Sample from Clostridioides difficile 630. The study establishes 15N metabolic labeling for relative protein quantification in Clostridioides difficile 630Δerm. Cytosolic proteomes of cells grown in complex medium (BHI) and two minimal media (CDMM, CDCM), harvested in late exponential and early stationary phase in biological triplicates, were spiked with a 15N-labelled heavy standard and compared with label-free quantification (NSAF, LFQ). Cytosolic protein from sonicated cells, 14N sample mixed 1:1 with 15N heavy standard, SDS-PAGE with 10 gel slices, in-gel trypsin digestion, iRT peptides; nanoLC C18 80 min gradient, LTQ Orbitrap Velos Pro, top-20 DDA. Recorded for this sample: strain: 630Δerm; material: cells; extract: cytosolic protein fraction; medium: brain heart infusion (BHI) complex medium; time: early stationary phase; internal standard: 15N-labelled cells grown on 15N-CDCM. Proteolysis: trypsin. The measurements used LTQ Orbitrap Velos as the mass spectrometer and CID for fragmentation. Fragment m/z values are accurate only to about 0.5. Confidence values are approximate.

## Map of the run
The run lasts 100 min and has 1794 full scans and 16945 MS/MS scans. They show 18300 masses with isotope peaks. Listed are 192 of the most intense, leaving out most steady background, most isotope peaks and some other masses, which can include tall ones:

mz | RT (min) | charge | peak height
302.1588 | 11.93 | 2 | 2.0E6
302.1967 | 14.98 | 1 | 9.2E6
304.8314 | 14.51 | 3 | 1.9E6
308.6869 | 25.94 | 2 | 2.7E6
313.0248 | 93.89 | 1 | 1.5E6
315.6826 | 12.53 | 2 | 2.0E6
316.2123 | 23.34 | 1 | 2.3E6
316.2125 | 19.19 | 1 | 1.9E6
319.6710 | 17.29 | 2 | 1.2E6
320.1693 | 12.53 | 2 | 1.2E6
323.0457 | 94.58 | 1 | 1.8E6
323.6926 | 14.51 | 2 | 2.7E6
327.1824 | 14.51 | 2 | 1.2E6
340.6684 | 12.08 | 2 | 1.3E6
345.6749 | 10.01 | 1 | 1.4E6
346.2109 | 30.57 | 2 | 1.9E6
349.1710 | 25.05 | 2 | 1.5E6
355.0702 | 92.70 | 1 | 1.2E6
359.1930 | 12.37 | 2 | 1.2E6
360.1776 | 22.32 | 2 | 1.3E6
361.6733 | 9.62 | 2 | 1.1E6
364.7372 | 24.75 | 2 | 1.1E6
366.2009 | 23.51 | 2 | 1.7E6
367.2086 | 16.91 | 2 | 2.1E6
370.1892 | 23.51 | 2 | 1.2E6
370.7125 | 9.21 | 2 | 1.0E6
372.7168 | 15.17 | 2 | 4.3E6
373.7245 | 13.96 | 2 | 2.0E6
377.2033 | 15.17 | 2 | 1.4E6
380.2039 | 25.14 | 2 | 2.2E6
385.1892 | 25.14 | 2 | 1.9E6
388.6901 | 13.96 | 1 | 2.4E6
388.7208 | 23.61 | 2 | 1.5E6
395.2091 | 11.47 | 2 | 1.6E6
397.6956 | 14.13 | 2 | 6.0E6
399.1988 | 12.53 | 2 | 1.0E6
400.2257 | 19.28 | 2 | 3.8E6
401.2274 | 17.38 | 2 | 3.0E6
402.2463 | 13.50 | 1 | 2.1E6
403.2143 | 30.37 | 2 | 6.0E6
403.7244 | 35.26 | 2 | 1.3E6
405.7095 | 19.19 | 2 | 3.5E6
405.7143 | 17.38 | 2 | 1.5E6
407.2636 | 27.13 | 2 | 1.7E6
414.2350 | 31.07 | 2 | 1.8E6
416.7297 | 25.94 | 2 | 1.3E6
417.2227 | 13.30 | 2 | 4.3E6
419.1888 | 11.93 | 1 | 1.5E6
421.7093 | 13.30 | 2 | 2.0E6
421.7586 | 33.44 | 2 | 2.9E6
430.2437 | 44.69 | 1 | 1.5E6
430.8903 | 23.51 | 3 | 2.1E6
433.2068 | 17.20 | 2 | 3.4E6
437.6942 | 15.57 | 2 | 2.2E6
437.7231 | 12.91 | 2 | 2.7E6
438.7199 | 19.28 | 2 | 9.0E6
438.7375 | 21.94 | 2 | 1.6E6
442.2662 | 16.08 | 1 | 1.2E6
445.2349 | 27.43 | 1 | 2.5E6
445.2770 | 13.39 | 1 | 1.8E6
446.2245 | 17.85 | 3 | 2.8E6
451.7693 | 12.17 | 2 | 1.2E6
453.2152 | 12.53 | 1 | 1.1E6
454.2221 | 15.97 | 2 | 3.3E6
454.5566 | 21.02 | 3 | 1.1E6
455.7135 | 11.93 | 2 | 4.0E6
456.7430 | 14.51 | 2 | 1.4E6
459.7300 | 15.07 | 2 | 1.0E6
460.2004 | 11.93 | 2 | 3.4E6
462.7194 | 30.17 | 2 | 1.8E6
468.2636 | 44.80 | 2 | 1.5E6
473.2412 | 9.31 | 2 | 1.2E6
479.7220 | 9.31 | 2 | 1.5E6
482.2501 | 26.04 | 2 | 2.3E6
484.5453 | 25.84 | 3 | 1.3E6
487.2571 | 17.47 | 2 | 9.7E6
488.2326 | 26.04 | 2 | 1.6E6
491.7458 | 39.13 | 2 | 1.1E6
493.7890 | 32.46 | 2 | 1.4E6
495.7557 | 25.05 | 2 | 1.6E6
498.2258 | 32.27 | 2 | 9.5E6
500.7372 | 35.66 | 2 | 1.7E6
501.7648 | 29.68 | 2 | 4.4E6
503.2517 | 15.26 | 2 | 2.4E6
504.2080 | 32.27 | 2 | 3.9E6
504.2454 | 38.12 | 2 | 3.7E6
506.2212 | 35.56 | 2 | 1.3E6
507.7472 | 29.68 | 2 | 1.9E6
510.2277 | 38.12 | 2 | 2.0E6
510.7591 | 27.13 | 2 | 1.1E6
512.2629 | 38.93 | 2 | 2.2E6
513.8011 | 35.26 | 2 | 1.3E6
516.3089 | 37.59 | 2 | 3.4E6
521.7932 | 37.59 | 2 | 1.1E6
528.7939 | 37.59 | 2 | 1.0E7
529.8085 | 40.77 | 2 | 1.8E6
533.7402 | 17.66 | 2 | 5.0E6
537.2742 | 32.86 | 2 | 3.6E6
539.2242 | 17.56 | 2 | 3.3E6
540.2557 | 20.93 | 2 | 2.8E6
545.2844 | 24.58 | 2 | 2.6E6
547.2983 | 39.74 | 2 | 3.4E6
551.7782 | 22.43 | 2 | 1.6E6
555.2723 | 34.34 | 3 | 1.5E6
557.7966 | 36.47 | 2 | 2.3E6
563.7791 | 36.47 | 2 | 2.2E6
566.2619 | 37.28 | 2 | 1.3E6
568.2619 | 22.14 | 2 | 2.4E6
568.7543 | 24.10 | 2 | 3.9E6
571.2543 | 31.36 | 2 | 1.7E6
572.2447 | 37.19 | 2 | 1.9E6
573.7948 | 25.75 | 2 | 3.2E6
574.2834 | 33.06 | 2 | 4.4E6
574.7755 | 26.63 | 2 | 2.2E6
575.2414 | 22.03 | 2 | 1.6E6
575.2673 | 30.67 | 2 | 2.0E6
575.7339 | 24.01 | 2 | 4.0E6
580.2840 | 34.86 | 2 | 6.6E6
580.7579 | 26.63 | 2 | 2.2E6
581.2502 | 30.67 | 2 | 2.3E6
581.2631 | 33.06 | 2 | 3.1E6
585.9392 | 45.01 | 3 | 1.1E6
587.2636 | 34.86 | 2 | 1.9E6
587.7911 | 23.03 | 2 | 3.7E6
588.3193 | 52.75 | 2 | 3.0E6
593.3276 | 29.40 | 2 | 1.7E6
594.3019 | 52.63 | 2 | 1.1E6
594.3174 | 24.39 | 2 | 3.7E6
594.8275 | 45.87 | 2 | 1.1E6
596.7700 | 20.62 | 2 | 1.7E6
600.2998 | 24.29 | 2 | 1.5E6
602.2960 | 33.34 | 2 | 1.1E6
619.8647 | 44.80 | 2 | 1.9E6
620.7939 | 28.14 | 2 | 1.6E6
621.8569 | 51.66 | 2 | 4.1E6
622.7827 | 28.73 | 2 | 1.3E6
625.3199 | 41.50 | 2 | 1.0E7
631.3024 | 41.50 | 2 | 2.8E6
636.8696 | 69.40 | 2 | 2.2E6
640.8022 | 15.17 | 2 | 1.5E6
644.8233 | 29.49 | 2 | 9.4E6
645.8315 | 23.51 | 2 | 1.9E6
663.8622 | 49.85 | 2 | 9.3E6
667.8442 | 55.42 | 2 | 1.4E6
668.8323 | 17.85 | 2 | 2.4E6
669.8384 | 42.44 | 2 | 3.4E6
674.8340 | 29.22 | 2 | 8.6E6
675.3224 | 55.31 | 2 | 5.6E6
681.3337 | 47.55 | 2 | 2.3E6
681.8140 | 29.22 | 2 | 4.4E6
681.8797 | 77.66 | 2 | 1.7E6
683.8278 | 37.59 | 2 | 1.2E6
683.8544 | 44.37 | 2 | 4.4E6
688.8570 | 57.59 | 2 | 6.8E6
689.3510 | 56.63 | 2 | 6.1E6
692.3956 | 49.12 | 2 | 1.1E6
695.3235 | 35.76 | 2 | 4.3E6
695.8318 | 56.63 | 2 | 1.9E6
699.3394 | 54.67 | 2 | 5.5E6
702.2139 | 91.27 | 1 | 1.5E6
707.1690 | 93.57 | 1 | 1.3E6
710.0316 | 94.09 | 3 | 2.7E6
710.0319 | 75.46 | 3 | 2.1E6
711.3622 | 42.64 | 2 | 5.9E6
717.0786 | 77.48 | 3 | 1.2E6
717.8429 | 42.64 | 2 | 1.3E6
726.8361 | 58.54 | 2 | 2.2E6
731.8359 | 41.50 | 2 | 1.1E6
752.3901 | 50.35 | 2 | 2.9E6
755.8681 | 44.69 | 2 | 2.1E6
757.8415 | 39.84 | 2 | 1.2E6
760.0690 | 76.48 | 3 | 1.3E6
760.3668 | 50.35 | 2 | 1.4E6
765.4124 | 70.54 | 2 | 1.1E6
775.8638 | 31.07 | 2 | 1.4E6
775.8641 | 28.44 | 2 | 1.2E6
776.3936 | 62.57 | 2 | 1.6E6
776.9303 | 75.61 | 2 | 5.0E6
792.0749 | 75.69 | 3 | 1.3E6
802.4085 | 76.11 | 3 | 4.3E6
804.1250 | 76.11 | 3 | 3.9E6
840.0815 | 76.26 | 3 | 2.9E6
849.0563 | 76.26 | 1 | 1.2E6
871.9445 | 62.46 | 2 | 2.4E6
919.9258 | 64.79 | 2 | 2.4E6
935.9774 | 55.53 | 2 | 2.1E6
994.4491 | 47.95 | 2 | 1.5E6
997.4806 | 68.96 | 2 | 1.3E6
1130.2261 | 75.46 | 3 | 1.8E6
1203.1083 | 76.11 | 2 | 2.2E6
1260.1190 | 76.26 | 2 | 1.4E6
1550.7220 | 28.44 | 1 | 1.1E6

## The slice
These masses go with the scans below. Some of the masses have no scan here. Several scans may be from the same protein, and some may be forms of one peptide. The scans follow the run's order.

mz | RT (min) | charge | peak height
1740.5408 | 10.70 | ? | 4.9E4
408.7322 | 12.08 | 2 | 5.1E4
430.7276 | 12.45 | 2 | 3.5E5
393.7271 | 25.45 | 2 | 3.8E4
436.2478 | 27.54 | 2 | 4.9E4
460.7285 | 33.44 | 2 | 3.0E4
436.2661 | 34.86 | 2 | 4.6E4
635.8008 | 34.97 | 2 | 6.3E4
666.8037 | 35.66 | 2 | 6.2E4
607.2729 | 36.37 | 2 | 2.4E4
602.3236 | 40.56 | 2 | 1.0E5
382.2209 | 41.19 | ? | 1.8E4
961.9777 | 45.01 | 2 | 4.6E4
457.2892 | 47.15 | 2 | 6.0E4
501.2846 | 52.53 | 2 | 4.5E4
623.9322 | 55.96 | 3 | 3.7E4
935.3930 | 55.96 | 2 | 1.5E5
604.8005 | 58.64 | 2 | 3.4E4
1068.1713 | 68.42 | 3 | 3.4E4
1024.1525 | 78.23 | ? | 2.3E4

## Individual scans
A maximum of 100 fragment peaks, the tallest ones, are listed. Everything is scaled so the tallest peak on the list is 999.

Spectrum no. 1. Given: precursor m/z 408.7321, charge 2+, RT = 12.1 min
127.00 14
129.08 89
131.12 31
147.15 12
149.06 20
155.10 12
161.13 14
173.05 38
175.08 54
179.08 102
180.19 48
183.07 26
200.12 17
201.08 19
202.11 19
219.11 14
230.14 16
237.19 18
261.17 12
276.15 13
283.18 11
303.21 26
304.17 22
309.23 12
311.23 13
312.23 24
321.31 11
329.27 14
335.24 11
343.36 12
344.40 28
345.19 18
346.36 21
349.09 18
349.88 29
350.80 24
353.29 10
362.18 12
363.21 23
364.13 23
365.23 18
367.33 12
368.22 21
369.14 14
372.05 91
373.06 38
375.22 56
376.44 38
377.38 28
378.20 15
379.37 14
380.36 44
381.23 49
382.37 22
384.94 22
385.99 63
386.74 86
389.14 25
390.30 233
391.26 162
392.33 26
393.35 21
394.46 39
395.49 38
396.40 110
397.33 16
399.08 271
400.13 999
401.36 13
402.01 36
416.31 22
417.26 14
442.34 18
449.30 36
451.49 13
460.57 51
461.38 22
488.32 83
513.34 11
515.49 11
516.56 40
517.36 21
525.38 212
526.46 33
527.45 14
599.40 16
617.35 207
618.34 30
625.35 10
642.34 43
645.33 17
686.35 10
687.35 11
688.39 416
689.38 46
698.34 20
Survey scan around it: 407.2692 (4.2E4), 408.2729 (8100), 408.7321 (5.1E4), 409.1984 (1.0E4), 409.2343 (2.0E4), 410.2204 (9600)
What each peak is: 175.08 [y1+], 304.17 [y2+], 375.22 [y3+], 488.32 [y4+], 617.35 [y5+], 688.39 [y6+], 642.34 [b6+], 183.07 [b2-NH3+], 312.23 [b3-NH3+], 400.13 [parent-H2O++], 618.34 [y5+ isotope], 689.38 [y6+ isotope]
Best hit: KAELAER [99%]

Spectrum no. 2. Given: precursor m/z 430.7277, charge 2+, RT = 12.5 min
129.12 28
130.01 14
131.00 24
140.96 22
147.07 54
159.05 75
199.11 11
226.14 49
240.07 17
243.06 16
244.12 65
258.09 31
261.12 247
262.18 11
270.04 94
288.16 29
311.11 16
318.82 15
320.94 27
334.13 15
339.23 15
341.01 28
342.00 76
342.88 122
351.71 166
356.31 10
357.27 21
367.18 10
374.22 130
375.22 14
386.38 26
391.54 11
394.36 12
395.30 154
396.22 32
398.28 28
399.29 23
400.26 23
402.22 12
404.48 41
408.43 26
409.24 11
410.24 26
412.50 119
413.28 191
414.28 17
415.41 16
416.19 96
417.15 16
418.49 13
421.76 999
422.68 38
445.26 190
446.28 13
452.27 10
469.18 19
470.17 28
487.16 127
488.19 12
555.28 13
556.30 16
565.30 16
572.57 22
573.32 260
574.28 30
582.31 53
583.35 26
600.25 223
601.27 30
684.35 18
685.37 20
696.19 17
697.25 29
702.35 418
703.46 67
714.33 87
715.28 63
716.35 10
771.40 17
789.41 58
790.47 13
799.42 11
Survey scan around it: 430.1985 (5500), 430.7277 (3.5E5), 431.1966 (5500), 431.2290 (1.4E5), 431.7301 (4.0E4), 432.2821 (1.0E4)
What each peak is: 147.07 [y1+], 261.12 [y2+], 374.22 [y3+], 445.26 [y4+], 573.32 [y5+], 702.35 [y6+], 351.71 [y6++], 789.41 [y7+], 395.30 [y7++], 159.05 [b2+], 288.16 [b3+], 416.19 [b4+], 487.16 [b5+], 600.25 [b6+], 714.33 [b7+], 129.12 [y1-H2O+], 244.12 [y2-NH3+], 357.27 [y3-NH3+], 342.88 [y6-H2O++], 140.96 [b2-H2O+], 270.04 [b3-H2O+], 470.17 [b5-NH3+], 582.31 [b6-H2O+], 697.25 [b7-NH3+], 131.00 [a2+], 421.76 [parent-H2O++], 375.22 [y3+ isotope], 417.15 [b4+ isotope], 446.28 [y4+ isotope], 488.19 [b5+ isotope], 574.28 [y5+ isotope], 601.27 [b6+ isotope], 703.46 [y6+ isotope], 790.47 [y7+ isotope]
Best hit: ASEQALNK [99%]

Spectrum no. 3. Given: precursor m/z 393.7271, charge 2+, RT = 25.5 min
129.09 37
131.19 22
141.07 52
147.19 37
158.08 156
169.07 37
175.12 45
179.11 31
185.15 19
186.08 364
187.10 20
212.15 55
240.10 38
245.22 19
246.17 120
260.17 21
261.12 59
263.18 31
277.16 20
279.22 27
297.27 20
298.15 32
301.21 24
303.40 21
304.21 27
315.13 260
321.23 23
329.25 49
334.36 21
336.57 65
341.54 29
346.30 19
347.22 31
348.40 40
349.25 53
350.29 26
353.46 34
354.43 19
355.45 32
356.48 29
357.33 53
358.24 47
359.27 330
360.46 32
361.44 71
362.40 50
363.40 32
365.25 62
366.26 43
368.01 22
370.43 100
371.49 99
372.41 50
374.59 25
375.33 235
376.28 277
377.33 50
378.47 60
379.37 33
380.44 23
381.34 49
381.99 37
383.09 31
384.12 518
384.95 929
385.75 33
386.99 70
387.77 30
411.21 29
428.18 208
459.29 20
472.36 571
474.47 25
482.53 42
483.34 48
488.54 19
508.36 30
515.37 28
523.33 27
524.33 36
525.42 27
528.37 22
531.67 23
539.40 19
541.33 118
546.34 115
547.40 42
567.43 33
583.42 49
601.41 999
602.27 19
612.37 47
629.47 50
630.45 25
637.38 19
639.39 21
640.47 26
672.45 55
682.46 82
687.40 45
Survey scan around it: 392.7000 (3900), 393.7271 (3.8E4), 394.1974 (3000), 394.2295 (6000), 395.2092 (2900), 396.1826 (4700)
What each peak is: 175.12 [y1+], 246.17 [y2+], 359.27 [y3+], 472.36 [y4+], 601.41 [y5+], 672.45 [y6+], 186.08 [b2+], 315.13 [b3+], 428.18 [b4+], 541.33 [b5+], 612.37 [b6+], 583.42 [y5-H2O+], 169.07 [b2-NH3+], 298.15 [b3-NH3+], 411.21 [b4-NH3+], 523.33 [b5-H2O+], 524.33 [b5-NH3+], 158.08 [a2+ or y1-NH3+], 384.95 [parent-H2O++], 360.46 [y3+ isotope], 602.27 [y5+ isotope]
Best hit: NAEILAR [99%]

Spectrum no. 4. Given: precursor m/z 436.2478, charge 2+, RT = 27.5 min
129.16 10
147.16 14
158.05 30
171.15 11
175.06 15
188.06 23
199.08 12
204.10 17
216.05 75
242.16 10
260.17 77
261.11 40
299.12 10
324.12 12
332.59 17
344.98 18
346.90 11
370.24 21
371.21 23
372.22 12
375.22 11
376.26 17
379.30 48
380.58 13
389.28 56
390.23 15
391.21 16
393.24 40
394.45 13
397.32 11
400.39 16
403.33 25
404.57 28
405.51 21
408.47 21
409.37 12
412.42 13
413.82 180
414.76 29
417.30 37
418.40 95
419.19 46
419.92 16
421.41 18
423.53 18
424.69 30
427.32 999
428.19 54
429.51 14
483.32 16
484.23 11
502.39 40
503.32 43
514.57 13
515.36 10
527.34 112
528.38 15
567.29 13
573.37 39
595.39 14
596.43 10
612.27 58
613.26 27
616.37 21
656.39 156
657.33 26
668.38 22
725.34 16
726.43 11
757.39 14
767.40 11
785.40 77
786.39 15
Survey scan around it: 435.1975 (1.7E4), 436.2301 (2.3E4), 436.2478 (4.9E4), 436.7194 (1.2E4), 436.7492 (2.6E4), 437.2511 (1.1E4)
What each peak is: 527.34 [y5+], 656.39 [y6+], 379.30 [y7++], 216.05 [b2+], 668.38 [b6+], 188.06 [a2+], 427.32 [parent-H2O++], 528.38 [y5+ isotope], 657.33 [y6+ isotope]
Best hit: NTEPLIGK [40%]

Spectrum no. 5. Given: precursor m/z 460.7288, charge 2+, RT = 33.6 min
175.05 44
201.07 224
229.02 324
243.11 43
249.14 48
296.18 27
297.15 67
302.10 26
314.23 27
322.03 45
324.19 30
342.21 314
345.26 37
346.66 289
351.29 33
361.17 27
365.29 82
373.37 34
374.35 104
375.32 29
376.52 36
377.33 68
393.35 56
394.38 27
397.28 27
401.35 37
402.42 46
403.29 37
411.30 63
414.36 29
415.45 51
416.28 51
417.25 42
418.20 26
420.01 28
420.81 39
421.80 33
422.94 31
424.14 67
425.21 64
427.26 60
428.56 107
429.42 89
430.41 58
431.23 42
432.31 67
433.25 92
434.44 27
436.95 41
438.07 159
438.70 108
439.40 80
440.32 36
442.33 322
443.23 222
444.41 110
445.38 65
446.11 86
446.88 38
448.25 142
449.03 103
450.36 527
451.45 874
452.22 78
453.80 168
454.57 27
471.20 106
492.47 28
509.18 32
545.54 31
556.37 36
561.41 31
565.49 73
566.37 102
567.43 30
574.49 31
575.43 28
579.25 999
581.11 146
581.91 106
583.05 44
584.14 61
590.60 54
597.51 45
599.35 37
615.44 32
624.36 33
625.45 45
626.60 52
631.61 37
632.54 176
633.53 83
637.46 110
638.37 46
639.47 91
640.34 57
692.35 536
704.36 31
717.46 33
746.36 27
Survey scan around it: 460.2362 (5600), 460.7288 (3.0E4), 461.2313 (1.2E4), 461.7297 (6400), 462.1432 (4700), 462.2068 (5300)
What each peak is: 175.05 [y1+], 450.36 [y4+], 579.25 [y5+], 692.35 [y6+], 346.66 [y6++], 229.02 [b2+], 342.21 [b3+], 471.20 [b4+], 599.35 [b6+], 746.36 [b7+], 324.19 [b3-H2O+], 201.07 [a2+], 314.23 [a3+], 451.45 [parent-H2O++]
Best hit: DLIEGAM[Oxidation]R [99%]

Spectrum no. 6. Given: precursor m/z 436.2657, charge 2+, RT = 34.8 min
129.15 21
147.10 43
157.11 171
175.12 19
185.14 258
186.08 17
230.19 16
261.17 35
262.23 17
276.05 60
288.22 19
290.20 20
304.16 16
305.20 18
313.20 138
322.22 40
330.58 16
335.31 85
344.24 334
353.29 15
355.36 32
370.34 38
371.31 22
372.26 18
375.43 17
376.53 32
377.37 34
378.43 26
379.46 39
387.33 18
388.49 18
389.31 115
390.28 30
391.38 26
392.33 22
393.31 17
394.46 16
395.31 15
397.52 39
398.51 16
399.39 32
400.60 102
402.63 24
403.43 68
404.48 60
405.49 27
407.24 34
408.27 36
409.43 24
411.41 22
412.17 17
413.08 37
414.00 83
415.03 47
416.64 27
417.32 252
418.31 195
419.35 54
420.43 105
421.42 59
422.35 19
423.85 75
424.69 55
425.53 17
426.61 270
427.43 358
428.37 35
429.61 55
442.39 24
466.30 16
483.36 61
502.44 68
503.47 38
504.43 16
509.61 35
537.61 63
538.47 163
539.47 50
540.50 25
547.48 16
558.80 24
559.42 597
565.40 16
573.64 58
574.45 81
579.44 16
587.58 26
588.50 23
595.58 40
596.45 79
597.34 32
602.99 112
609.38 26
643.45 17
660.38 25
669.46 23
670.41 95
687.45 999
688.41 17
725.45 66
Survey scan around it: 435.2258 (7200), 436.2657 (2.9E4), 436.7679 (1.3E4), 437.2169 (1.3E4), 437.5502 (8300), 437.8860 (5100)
What each peak is: 147.10 [y1+], 389.31 [y3+], 502.44 [y4+], 559.42 [y5+], 687.45 [y6+], 344.24 [y6++], 185.14 [b2+], 313.20 [b3+], 370.34 [b4+], 483.36 [b5+], 596.45 [b6+], 725.45 [b7+], 129.15 [y1-H2O+], 669.46 [y6-H2O+], 670.41 [y6-NH3+], 335.31 [y6-H2O++], 157.11 [a2+], 427.43 [parent-H2O++], 390.28 [y3+ isotope], 597.34 [b6+ isotope], 688.41 [y6+ isotope]
Best hit: ALQGIIEK [99%]

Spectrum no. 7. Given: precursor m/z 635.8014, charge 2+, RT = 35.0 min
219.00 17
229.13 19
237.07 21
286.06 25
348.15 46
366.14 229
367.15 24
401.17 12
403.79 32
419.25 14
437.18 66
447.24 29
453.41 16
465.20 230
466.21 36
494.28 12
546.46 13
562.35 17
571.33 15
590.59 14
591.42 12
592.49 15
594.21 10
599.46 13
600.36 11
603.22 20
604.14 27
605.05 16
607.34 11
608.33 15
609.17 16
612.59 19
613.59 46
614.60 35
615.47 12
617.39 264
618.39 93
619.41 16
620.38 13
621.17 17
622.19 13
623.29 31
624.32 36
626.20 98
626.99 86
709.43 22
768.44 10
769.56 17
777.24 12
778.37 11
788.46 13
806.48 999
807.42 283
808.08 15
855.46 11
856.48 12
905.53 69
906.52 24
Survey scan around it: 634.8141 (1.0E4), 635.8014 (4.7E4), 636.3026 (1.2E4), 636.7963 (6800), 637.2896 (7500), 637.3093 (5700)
What each peak is: no assignments
Best hit: none found

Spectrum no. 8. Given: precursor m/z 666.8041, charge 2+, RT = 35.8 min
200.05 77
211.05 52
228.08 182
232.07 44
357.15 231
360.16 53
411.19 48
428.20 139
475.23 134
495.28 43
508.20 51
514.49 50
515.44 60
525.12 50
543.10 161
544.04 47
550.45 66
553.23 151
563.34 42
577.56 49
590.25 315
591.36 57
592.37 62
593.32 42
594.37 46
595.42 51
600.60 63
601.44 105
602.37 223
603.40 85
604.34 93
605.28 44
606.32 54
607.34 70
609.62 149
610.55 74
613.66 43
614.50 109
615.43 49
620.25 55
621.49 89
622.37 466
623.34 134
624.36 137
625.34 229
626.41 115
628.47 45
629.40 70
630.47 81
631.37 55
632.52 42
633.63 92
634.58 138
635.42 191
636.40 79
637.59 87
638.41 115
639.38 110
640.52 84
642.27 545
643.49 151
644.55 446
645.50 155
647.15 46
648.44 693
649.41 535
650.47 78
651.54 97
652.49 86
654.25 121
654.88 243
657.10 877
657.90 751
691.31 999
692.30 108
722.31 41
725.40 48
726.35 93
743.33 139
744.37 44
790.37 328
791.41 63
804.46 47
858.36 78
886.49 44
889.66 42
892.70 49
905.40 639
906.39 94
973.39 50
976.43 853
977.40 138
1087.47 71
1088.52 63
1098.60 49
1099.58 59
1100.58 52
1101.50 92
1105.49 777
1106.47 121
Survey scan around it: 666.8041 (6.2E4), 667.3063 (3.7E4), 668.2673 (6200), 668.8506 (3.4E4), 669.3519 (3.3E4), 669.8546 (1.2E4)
What each peak is: 232.07 [y2+], 360.16 [y3+], 475.23 [y4+], 590.25 [y5+], 691.31 [y6+], 790.37 [y7+], 905.40 [y8+], 976.43 [y9+], 1105.49 [y10+], 553.23 [y10++], 228.08 [b2+], 357.15 [b3+], 428.20 [b4+], 543.10 [b5+], 642.27 [b6+], 743.33 [b7+], 858.36 [b8+], 973.39 [b9+], 1101.50 [b10+], 1087.47 [y10-H2O+], 211.05 [b2-NH3+], 411.19 [b4-NH3+], 624.36 [b6-H2O+], 625.34 [b6-NH3+], 725.40 [b7-H2O+], 726.35 [b7-NH3+], 200.05 [a2+], 544.04 [b5+ isotope], 591.36 [y5+ isotope], 626.41 [b6-NH3+ isotope], 692.30 [y6+ isotope], 744.37 [b7+ isotope], 791.41 [y7+ isotope], 906.39 [y8+ isotope], 977.40 [y9+ isotope], 1106.47 [y10+ isotope]
Best hit: NLEADVTDDQGR [99%]

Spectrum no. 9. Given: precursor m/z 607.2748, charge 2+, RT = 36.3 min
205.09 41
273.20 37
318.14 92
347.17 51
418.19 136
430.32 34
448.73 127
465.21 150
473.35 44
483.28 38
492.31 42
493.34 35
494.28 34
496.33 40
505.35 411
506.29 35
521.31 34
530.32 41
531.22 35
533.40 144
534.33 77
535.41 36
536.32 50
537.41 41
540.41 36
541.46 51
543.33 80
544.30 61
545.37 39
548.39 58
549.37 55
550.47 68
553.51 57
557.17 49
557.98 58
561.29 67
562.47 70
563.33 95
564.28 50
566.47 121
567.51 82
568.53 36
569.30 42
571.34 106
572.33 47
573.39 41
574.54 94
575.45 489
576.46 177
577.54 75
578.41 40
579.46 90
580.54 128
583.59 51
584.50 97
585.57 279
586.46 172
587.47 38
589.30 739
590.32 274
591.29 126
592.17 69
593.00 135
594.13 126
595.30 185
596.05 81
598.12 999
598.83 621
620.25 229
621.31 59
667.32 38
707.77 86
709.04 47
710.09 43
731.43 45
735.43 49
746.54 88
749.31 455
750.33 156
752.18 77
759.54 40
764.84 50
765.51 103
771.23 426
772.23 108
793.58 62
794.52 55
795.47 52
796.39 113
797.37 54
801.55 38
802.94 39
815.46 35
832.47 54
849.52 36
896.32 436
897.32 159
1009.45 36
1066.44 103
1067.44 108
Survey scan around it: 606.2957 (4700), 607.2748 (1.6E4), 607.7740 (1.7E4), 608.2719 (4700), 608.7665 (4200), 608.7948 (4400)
What each peak is: 347.17 [y3+], 418.19 [y4+], 620.25 [y6+], 749.31 [y7+], 896.32 [y8+], 448.73 [y8++], 1009.45 [y9+], 505.35 [y9++], 1066.44 [y10+], 205.09 [b2+], 318.14 [b3+], 465.21 [b4+], 796.39 [b7+], 1067.44 [b10+], 598.12 [parent-H2O++], 621.31 [y6+ isotope], 750.33 [y7+ isotope], 797.37 [b7+ isotope], 897.32 [y8+ isotope]
Best hit: FGLM[Oxidation]ESDAAEK [99%]

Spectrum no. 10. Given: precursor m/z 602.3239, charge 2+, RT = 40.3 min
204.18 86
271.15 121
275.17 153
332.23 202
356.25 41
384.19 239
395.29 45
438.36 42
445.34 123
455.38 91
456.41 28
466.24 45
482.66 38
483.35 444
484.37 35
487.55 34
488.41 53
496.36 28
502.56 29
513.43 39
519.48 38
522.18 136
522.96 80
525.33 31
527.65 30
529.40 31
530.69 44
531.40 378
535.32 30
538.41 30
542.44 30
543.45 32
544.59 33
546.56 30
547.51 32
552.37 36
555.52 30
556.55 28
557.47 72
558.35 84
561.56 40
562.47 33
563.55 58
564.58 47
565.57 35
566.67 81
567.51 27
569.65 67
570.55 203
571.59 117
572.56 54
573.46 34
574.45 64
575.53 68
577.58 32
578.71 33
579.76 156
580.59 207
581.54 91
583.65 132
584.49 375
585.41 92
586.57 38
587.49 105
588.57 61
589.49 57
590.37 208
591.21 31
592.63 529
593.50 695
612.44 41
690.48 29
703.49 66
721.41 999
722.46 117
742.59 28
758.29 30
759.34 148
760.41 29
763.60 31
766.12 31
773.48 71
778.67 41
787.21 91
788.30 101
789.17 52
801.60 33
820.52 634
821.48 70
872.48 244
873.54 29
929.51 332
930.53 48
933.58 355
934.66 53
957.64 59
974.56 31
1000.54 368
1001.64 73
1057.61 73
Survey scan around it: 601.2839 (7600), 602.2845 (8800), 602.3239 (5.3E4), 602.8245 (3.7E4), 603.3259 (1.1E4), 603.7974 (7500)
What each peak is: 204.18 [y2+], 275.17 [y3+], 332.23 [y4+], 445.34 [y5+], 721.41 [y7+], 820.52 [y8+], 933.58 [y9+], 531.40 [y10++], 271.15 [b3+], 384.19 [b4+], 483.35 [b5+], 612.44 [b6+], 759.34 [b7+], 872.48 [b8+], 929.51 [b9+], 1000.54 [b10+], 1057.61 [b11+], 466.24 [b5-NH3+], 356.25 [a4+], 455.38 [a5+], 593.50 [parent-H2O++], 484.37 [b5+ isotope], 722.46 [y7+ isotope], 760.41 [b7+ isotope], 821.48 [y8+ isotope], 873.54 [b8+ isotope], 930.53 [b9+ isotope], 934.66 [y9+ isotope], 1001.64 [b10+ isotope]
Best hit: AAQLVEM[Oxidation]LGAGK [99%]

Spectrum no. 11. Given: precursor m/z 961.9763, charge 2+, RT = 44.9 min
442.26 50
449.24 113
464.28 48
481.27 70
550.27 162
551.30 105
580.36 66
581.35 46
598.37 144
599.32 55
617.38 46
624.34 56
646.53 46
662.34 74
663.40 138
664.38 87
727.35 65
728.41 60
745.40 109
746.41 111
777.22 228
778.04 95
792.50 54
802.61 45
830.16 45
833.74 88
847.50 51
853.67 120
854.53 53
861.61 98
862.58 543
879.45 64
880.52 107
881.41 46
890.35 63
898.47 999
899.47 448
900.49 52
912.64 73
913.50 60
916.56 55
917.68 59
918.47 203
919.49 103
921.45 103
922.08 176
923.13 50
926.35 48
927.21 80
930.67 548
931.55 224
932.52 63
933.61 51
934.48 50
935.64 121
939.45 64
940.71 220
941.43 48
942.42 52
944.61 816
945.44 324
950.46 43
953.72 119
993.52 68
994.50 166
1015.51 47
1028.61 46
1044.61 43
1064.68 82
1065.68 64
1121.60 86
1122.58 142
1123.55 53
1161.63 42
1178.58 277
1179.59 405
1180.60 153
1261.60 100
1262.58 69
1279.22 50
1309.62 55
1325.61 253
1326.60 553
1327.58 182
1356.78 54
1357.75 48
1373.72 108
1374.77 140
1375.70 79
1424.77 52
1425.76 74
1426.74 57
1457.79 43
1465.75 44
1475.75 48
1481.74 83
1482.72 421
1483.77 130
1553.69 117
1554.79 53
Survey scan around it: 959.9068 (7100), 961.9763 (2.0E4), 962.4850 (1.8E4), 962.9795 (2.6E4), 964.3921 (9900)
What each peak is: 449.24 [y4+], 550.27 [y5+], 663.40 [y6+], 792.50 [y7+], 879.45 [y8+], 993.52 [y9+], 1064.68 [y10+], 1121.60 [y11+], 1178.58 [y12+], 1325.61 [y13+], 1424.77 [y14+], 1481.74 [y15+], 918.47 [y19++], 442.26 [b5+], 598.37 [b7+], 745.40 [b8+], 930.67 [b11+], 1044.61 [b12+], 1373.72 [b15+], 1161.63 [y12-NH3+], 481.27 [b6-H2O+], 580.36 [b7-H2O+], 727.35 [b8-H2O+], 1457.79 [b16-NH3+], 599.32 [b7+ isotope], 931.55 [b11+ isotope], 1065.68 [y10+ isotope]
Best hit: SLGLAGVM[Oxidation]GGANSEITSNTK [99%]

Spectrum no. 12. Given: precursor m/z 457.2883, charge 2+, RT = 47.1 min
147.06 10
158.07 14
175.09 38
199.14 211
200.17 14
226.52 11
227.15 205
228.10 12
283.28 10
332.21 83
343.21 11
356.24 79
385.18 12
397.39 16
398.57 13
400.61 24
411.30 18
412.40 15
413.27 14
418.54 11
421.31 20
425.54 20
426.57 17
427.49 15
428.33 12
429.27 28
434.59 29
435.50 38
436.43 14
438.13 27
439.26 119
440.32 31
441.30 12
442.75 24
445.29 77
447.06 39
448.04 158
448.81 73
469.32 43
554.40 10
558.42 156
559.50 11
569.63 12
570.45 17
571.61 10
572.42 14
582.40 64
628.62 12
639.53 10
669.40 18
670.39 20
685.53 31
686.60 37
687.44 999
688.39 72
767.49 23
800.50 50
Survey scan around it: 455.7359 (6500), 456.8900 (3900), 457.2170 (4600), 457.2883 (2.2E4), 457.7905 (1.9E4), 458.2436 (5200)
What each peak is: 332.21 [y3+], 445.29 [y4+], 558.42 [y5+], 687.44 [y6+], 800.50 [y7+], 227.15 [b2+], 356.24 [b3+], 469.32 [b4+], 582.40 [b5+], 767.49 [b7+], 199.14 [a2+], 448.04 [parent-H2O++], 559.50 [y5+ isotope], 688.39 [y6+ isotope]
Best hit: IIEILGQK [99%]

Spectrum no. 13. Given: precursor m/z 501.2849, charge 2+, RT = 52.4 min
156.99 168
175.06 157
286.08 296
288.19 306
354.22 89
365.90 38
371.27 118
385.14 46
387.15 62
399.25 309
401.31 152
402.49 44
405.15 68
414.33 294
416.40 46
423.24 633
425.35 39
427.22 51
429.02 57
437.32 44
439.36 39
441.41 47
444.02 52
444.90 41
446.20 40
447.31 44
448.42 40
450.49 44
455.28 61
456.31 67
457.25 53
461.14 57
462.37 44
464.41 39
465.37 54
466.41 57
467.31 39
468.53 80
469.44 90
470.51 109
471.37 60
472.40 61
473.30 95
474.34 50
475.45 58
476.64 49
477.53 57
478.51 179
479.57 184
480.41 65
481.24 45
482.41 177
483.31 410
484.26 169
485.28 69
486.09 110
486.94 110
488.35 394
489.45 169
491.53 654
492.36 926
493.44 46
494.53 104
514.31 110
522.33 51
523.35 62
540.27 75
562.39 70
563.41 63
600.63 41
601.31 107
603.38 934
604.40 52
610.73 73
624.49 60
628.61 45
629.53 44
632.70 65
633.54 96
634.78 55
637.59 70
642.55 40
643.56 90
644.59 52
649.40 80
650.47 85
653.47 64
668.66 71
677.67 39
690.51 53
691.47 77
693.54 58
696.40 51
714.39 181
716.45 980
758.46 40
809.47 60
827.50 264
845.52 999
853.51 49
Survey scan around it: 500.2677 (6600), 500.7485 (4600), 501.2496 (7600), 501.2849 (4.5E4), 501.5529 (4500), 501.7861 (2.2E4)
What each peak is: 175.06 [y1+], 288.19 [y2+], 401.31 [y3+], 488.35 [y4+], 603.38 [y5+], 716.45 [y6+], 845.52 [y7+], 423.24 [y7++], 286.08 [b3+], 399.25 [b4+], 514.31 [b5+], 601.31 [b6+], 714.39 [b7+], 827.50 [b8+], 696.40 [b7-H2O+], 809.47 [b8-H2O+], 371.27 [a4+], 492.36 [parent-H2O++], 402.49 [y3+ isotope], 489.45 [y4+ isotope], 604.40 [y5+ isotope]
Best hit: GVEIDSIIR [99%]

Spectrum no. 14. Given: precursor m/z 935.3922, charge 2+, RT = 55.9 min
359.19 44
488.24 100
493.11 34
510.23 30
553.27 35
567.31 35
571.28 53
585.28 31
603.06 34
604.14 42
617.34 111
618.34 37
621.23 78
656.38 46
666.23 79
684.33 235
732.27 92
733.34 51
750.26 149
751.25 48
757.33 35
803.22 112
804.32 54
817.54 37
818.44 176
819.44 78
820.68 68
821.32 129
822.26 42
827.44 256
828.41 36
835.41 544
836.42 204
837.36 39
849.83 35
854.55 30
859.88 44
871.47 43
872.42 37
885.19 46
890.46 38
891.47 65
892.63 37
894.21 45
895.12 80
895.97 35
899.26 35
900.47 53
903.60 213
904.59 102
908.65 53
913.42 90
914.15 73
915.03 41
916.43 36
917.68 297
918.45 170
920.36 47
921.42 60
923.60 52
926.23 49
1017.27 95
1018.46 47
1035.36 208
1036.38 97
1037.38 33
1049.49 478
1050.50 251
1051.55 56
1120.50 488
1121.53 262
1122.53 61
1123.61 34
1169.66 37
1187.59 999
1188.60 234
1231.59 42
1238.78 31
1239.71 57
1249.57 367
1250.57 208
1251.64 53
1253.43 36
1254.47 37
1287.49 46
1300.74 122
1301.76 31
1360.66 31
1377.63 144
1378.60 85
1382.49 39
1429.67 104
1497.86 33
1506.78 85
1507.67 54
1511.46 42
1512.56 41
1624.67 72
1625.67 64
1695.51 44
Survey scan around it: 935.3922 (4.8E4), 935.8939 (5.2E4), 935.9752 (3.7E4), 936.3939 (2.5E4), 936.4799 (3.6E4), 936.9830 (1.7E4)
What each peak is: 359.19 [y3+], 488.24 [y4+], 617.34 [y5+], 835.41 [y6+], 1049.49 [y8+], 1120.50 [y9+], 1249.57 [y10+], 1377.63 [y11+], 1506.78 [y12+], 827.44 [y13++], 493.11 [b4+], 621.23 [b5+], 750.26 [b6+], 821.32 [b7+], 1035.36 [b9+], 1253.43 [b10+], 1382.49 [b11+], 1511.46 [b12+], 1624.67 [b13+], 916.43 [y7-H2O+], 1231.59 [y10-H2O+], 1360.66 [y11-NH3+], 604.14 [b5-NH3+], 732.27 [b6-H2O+], 803.22 [b7-H2O+], 818.44 [y6-NH3+ or y13-H2O++], 618.34 [y5+ isotope], 751.25 [b6+ isotope], 822.26 [b7+ isotope], 836.42 [y6+ isotope], 1036.38 [b9+ isotope], 1050.50 [y8+ isotope], 1121.53 [y9+ isotope], 1250.57 [y10+ isotope], 1378.60 [y11+ isotope], 1507.67 [y12+ isotope], 1512.56 [b12+ isotope], 1625.67 [b13+ isotope]
Best hit: TDM[Oxidation]EQEADVW[Dioxidation]EEIAR [90%]

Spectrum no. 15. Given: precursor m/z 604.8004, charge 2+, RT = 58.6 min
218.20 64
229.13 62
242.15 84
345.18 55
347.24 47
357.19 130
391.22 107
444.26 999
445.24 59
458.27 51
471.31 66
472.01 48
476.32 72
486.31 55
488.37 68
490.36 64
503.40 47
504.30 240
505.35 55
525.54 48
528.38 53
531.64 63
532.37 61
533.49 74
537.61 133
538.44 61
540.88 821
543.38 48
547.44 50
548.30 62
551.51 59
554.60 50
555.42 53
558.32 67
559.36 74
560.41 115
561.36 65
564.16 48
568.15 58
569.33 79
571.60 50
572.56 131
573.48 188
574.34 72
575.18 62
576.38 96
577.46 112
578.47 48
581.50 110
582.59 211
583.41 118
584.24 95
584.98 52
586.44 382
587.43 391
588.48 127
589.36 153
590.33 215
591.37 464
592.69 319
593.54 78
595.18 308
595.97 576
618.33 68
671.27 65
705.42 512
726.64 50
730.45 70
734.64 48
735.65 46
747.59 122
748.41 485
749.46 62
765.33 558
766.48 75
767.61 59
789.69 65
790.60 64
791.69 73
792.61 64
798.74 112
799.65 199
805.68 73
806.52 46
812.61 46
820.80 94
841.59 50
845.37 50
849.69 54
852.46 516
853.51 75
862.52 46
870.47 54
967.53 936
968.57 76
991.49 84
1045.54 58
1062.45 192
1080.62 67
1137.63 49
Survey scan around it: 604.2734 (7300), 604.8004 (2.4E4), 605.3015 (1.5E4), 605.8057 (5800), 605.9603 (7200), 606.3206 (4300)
What each peak is: 218.20 [y2+], 347.24 [y3+], 444.26 [y4+], 591.37 [y5+], 705.42 [y6+], 852.46 [y7+], 967.53 [y8+], 1080.62 [y9+], 540.88 [y9++], 576.38 [y10++], 242.15 [b3+], 357.19 [b4+], 504.30 [b5+], 618.33 [b6+], 765.33 [b7+], 862.52 [b8+], 991.49 [b9+], 1062.45 [b10+], 486.31 [b5-H2O+], 845.37 [b8-NH3+], 1045.54 [b10-NH3+], 476.32 [a5+], 590.33 [a6+], 595.97 [parent-H2O++], 445.24 [y4+ isotope], 505.35 [b5+ isotope], 766.48 [b7+ isotope], 853.51 [y7+ isotope], 968.57 [y8+ isotope]
Best hit: GAIDFNFPEAK [99%]

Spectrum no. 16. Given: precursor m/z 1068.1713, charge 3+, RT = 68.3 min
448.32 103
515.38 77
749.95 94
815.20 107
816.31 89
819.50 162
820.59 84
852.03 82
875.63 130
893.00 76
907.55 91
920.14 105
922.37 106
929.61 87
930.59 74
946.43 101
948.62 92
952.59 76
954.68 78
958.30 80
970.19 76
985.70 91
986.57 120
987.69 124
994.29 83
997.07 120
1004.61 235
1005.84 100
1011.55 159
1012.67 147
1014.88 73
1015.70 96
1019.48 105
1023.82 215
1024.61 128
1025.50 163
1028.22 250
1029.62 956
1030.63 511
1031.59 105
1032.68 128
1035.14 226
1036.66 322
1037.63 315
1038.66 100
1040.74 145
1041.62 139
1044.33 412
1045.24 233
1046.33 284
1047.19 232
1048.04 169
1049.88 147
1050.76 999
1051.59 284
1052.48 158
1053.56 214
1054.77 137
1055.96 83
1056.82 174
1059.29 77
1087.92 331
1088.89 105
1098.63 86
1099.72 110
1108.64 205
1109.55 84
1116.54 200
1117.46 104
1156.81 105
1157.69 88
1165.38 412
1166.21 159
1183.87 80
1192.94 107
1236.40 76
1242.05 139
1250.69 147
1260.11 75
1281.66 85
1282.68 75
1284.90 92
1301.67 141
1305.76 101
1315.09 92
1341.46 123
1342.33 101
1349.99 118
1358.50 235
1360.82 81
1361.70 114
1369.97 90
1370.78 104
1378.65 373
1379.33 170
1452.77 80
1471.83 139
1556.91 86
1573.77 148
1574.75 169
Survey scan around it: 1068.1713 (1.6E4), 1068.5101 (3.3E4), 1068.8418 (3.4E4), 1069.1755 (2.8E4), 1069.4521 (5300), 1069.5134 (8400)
What each peak is: 448.32 [y4+], 819.50 [y8+], 1029.62 [y10+], 515.38 [y10++], 986.57 [y18++], 1044.33 [y19++], 1108.64 [y20++], 1165.38 [y21++], 1358.50 [y25++], 987.69 [b9+], 1116.54 [b10+], 1360.82 [b12+], 1573.77 [b14+], 1087.92 [b19++], 1011.55 [y10-H2O+], 1098.63 [b10-H2O+], 820.59 [y8+ isotope], 1030.63 [y10+ isotope], 1117.46 [b10+ isotope], 1574.75 [b14+ isotope]
Best hit: M[Oxidation]NLLSEGILEDENVDENNQPINSGISVDK [90%]

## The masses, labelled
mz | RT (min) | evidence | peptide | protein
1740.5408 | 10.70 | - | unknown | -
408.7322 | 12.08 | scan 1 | KAELAER | rnr
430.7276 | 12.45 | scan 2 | ASEQALNK | fliF
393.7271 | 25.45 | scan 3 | NAEILAR | rnr
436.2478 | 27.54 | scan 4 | NTEPLIGK (only a guess) | Sporulation protein (Q183F0), if the peptide is right
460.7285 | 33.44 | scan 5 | DLIEGAM[Oxidation]R | Sporulation protein (Q183F0)
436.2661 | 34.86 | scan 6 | ALQGIIEK | rnr
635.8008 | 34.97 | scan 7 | unknown | -
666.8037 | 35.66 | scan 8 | NLEADVTDDQGR | fliD
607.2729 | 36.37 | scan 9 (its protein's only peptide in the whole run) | FGLM[Oxidation]ESDAAEK | cooS1 (rests on one peptide)
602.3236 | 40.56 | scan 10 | AAQLVEM[Oxidation]LGAGK | pheT
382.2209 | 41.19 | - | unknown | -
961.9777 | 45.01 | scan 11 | SLGLAGVM[Oxidation]GGANSEITSNTK | pheT
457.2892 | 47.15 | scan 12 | IIEILGQK | rnr
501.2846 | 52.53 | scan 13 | GVEIDSIIR | rnr
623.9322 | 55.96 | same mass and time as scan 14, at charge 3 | TDM[Oxidation]EQEADVW[Dioxidation]EEIAR | pheT
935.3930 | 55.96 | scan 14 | TDM[Oxidation]EQEADVW[Dioxidation]EEIAR | pheT
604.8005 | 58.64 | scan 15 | GAIDFNFPEAK | rnr
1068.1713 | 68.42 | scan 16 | M[Oxidation]NLLSEGILEDENVDENNQPINSGISVDK | fliF
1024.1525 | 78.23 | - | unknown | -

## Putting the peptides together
- Scans 1, 3, 6, 12, 13 and 15: 6 peptides of Ribonuclease R (rnr, Q185A2). These scans cover residues 197-204, 208-216, 397-403, 413-423, 507-514 and 604-610 of its 711 residues.
- Scans 2 and 16: 2 peptides of Flagellar M-ring protein (fliF, Q18CY4). These scans cover residues 217-245 and 248-255 of its 516 residues.
- Scans 10, 11 and 14: 3 peptides of Phenylalanine--tRNA ligase beta subunit (pheT, Q189P6). These scans cover residues 317-336, 383-394 and 460-474 of its 797 residues.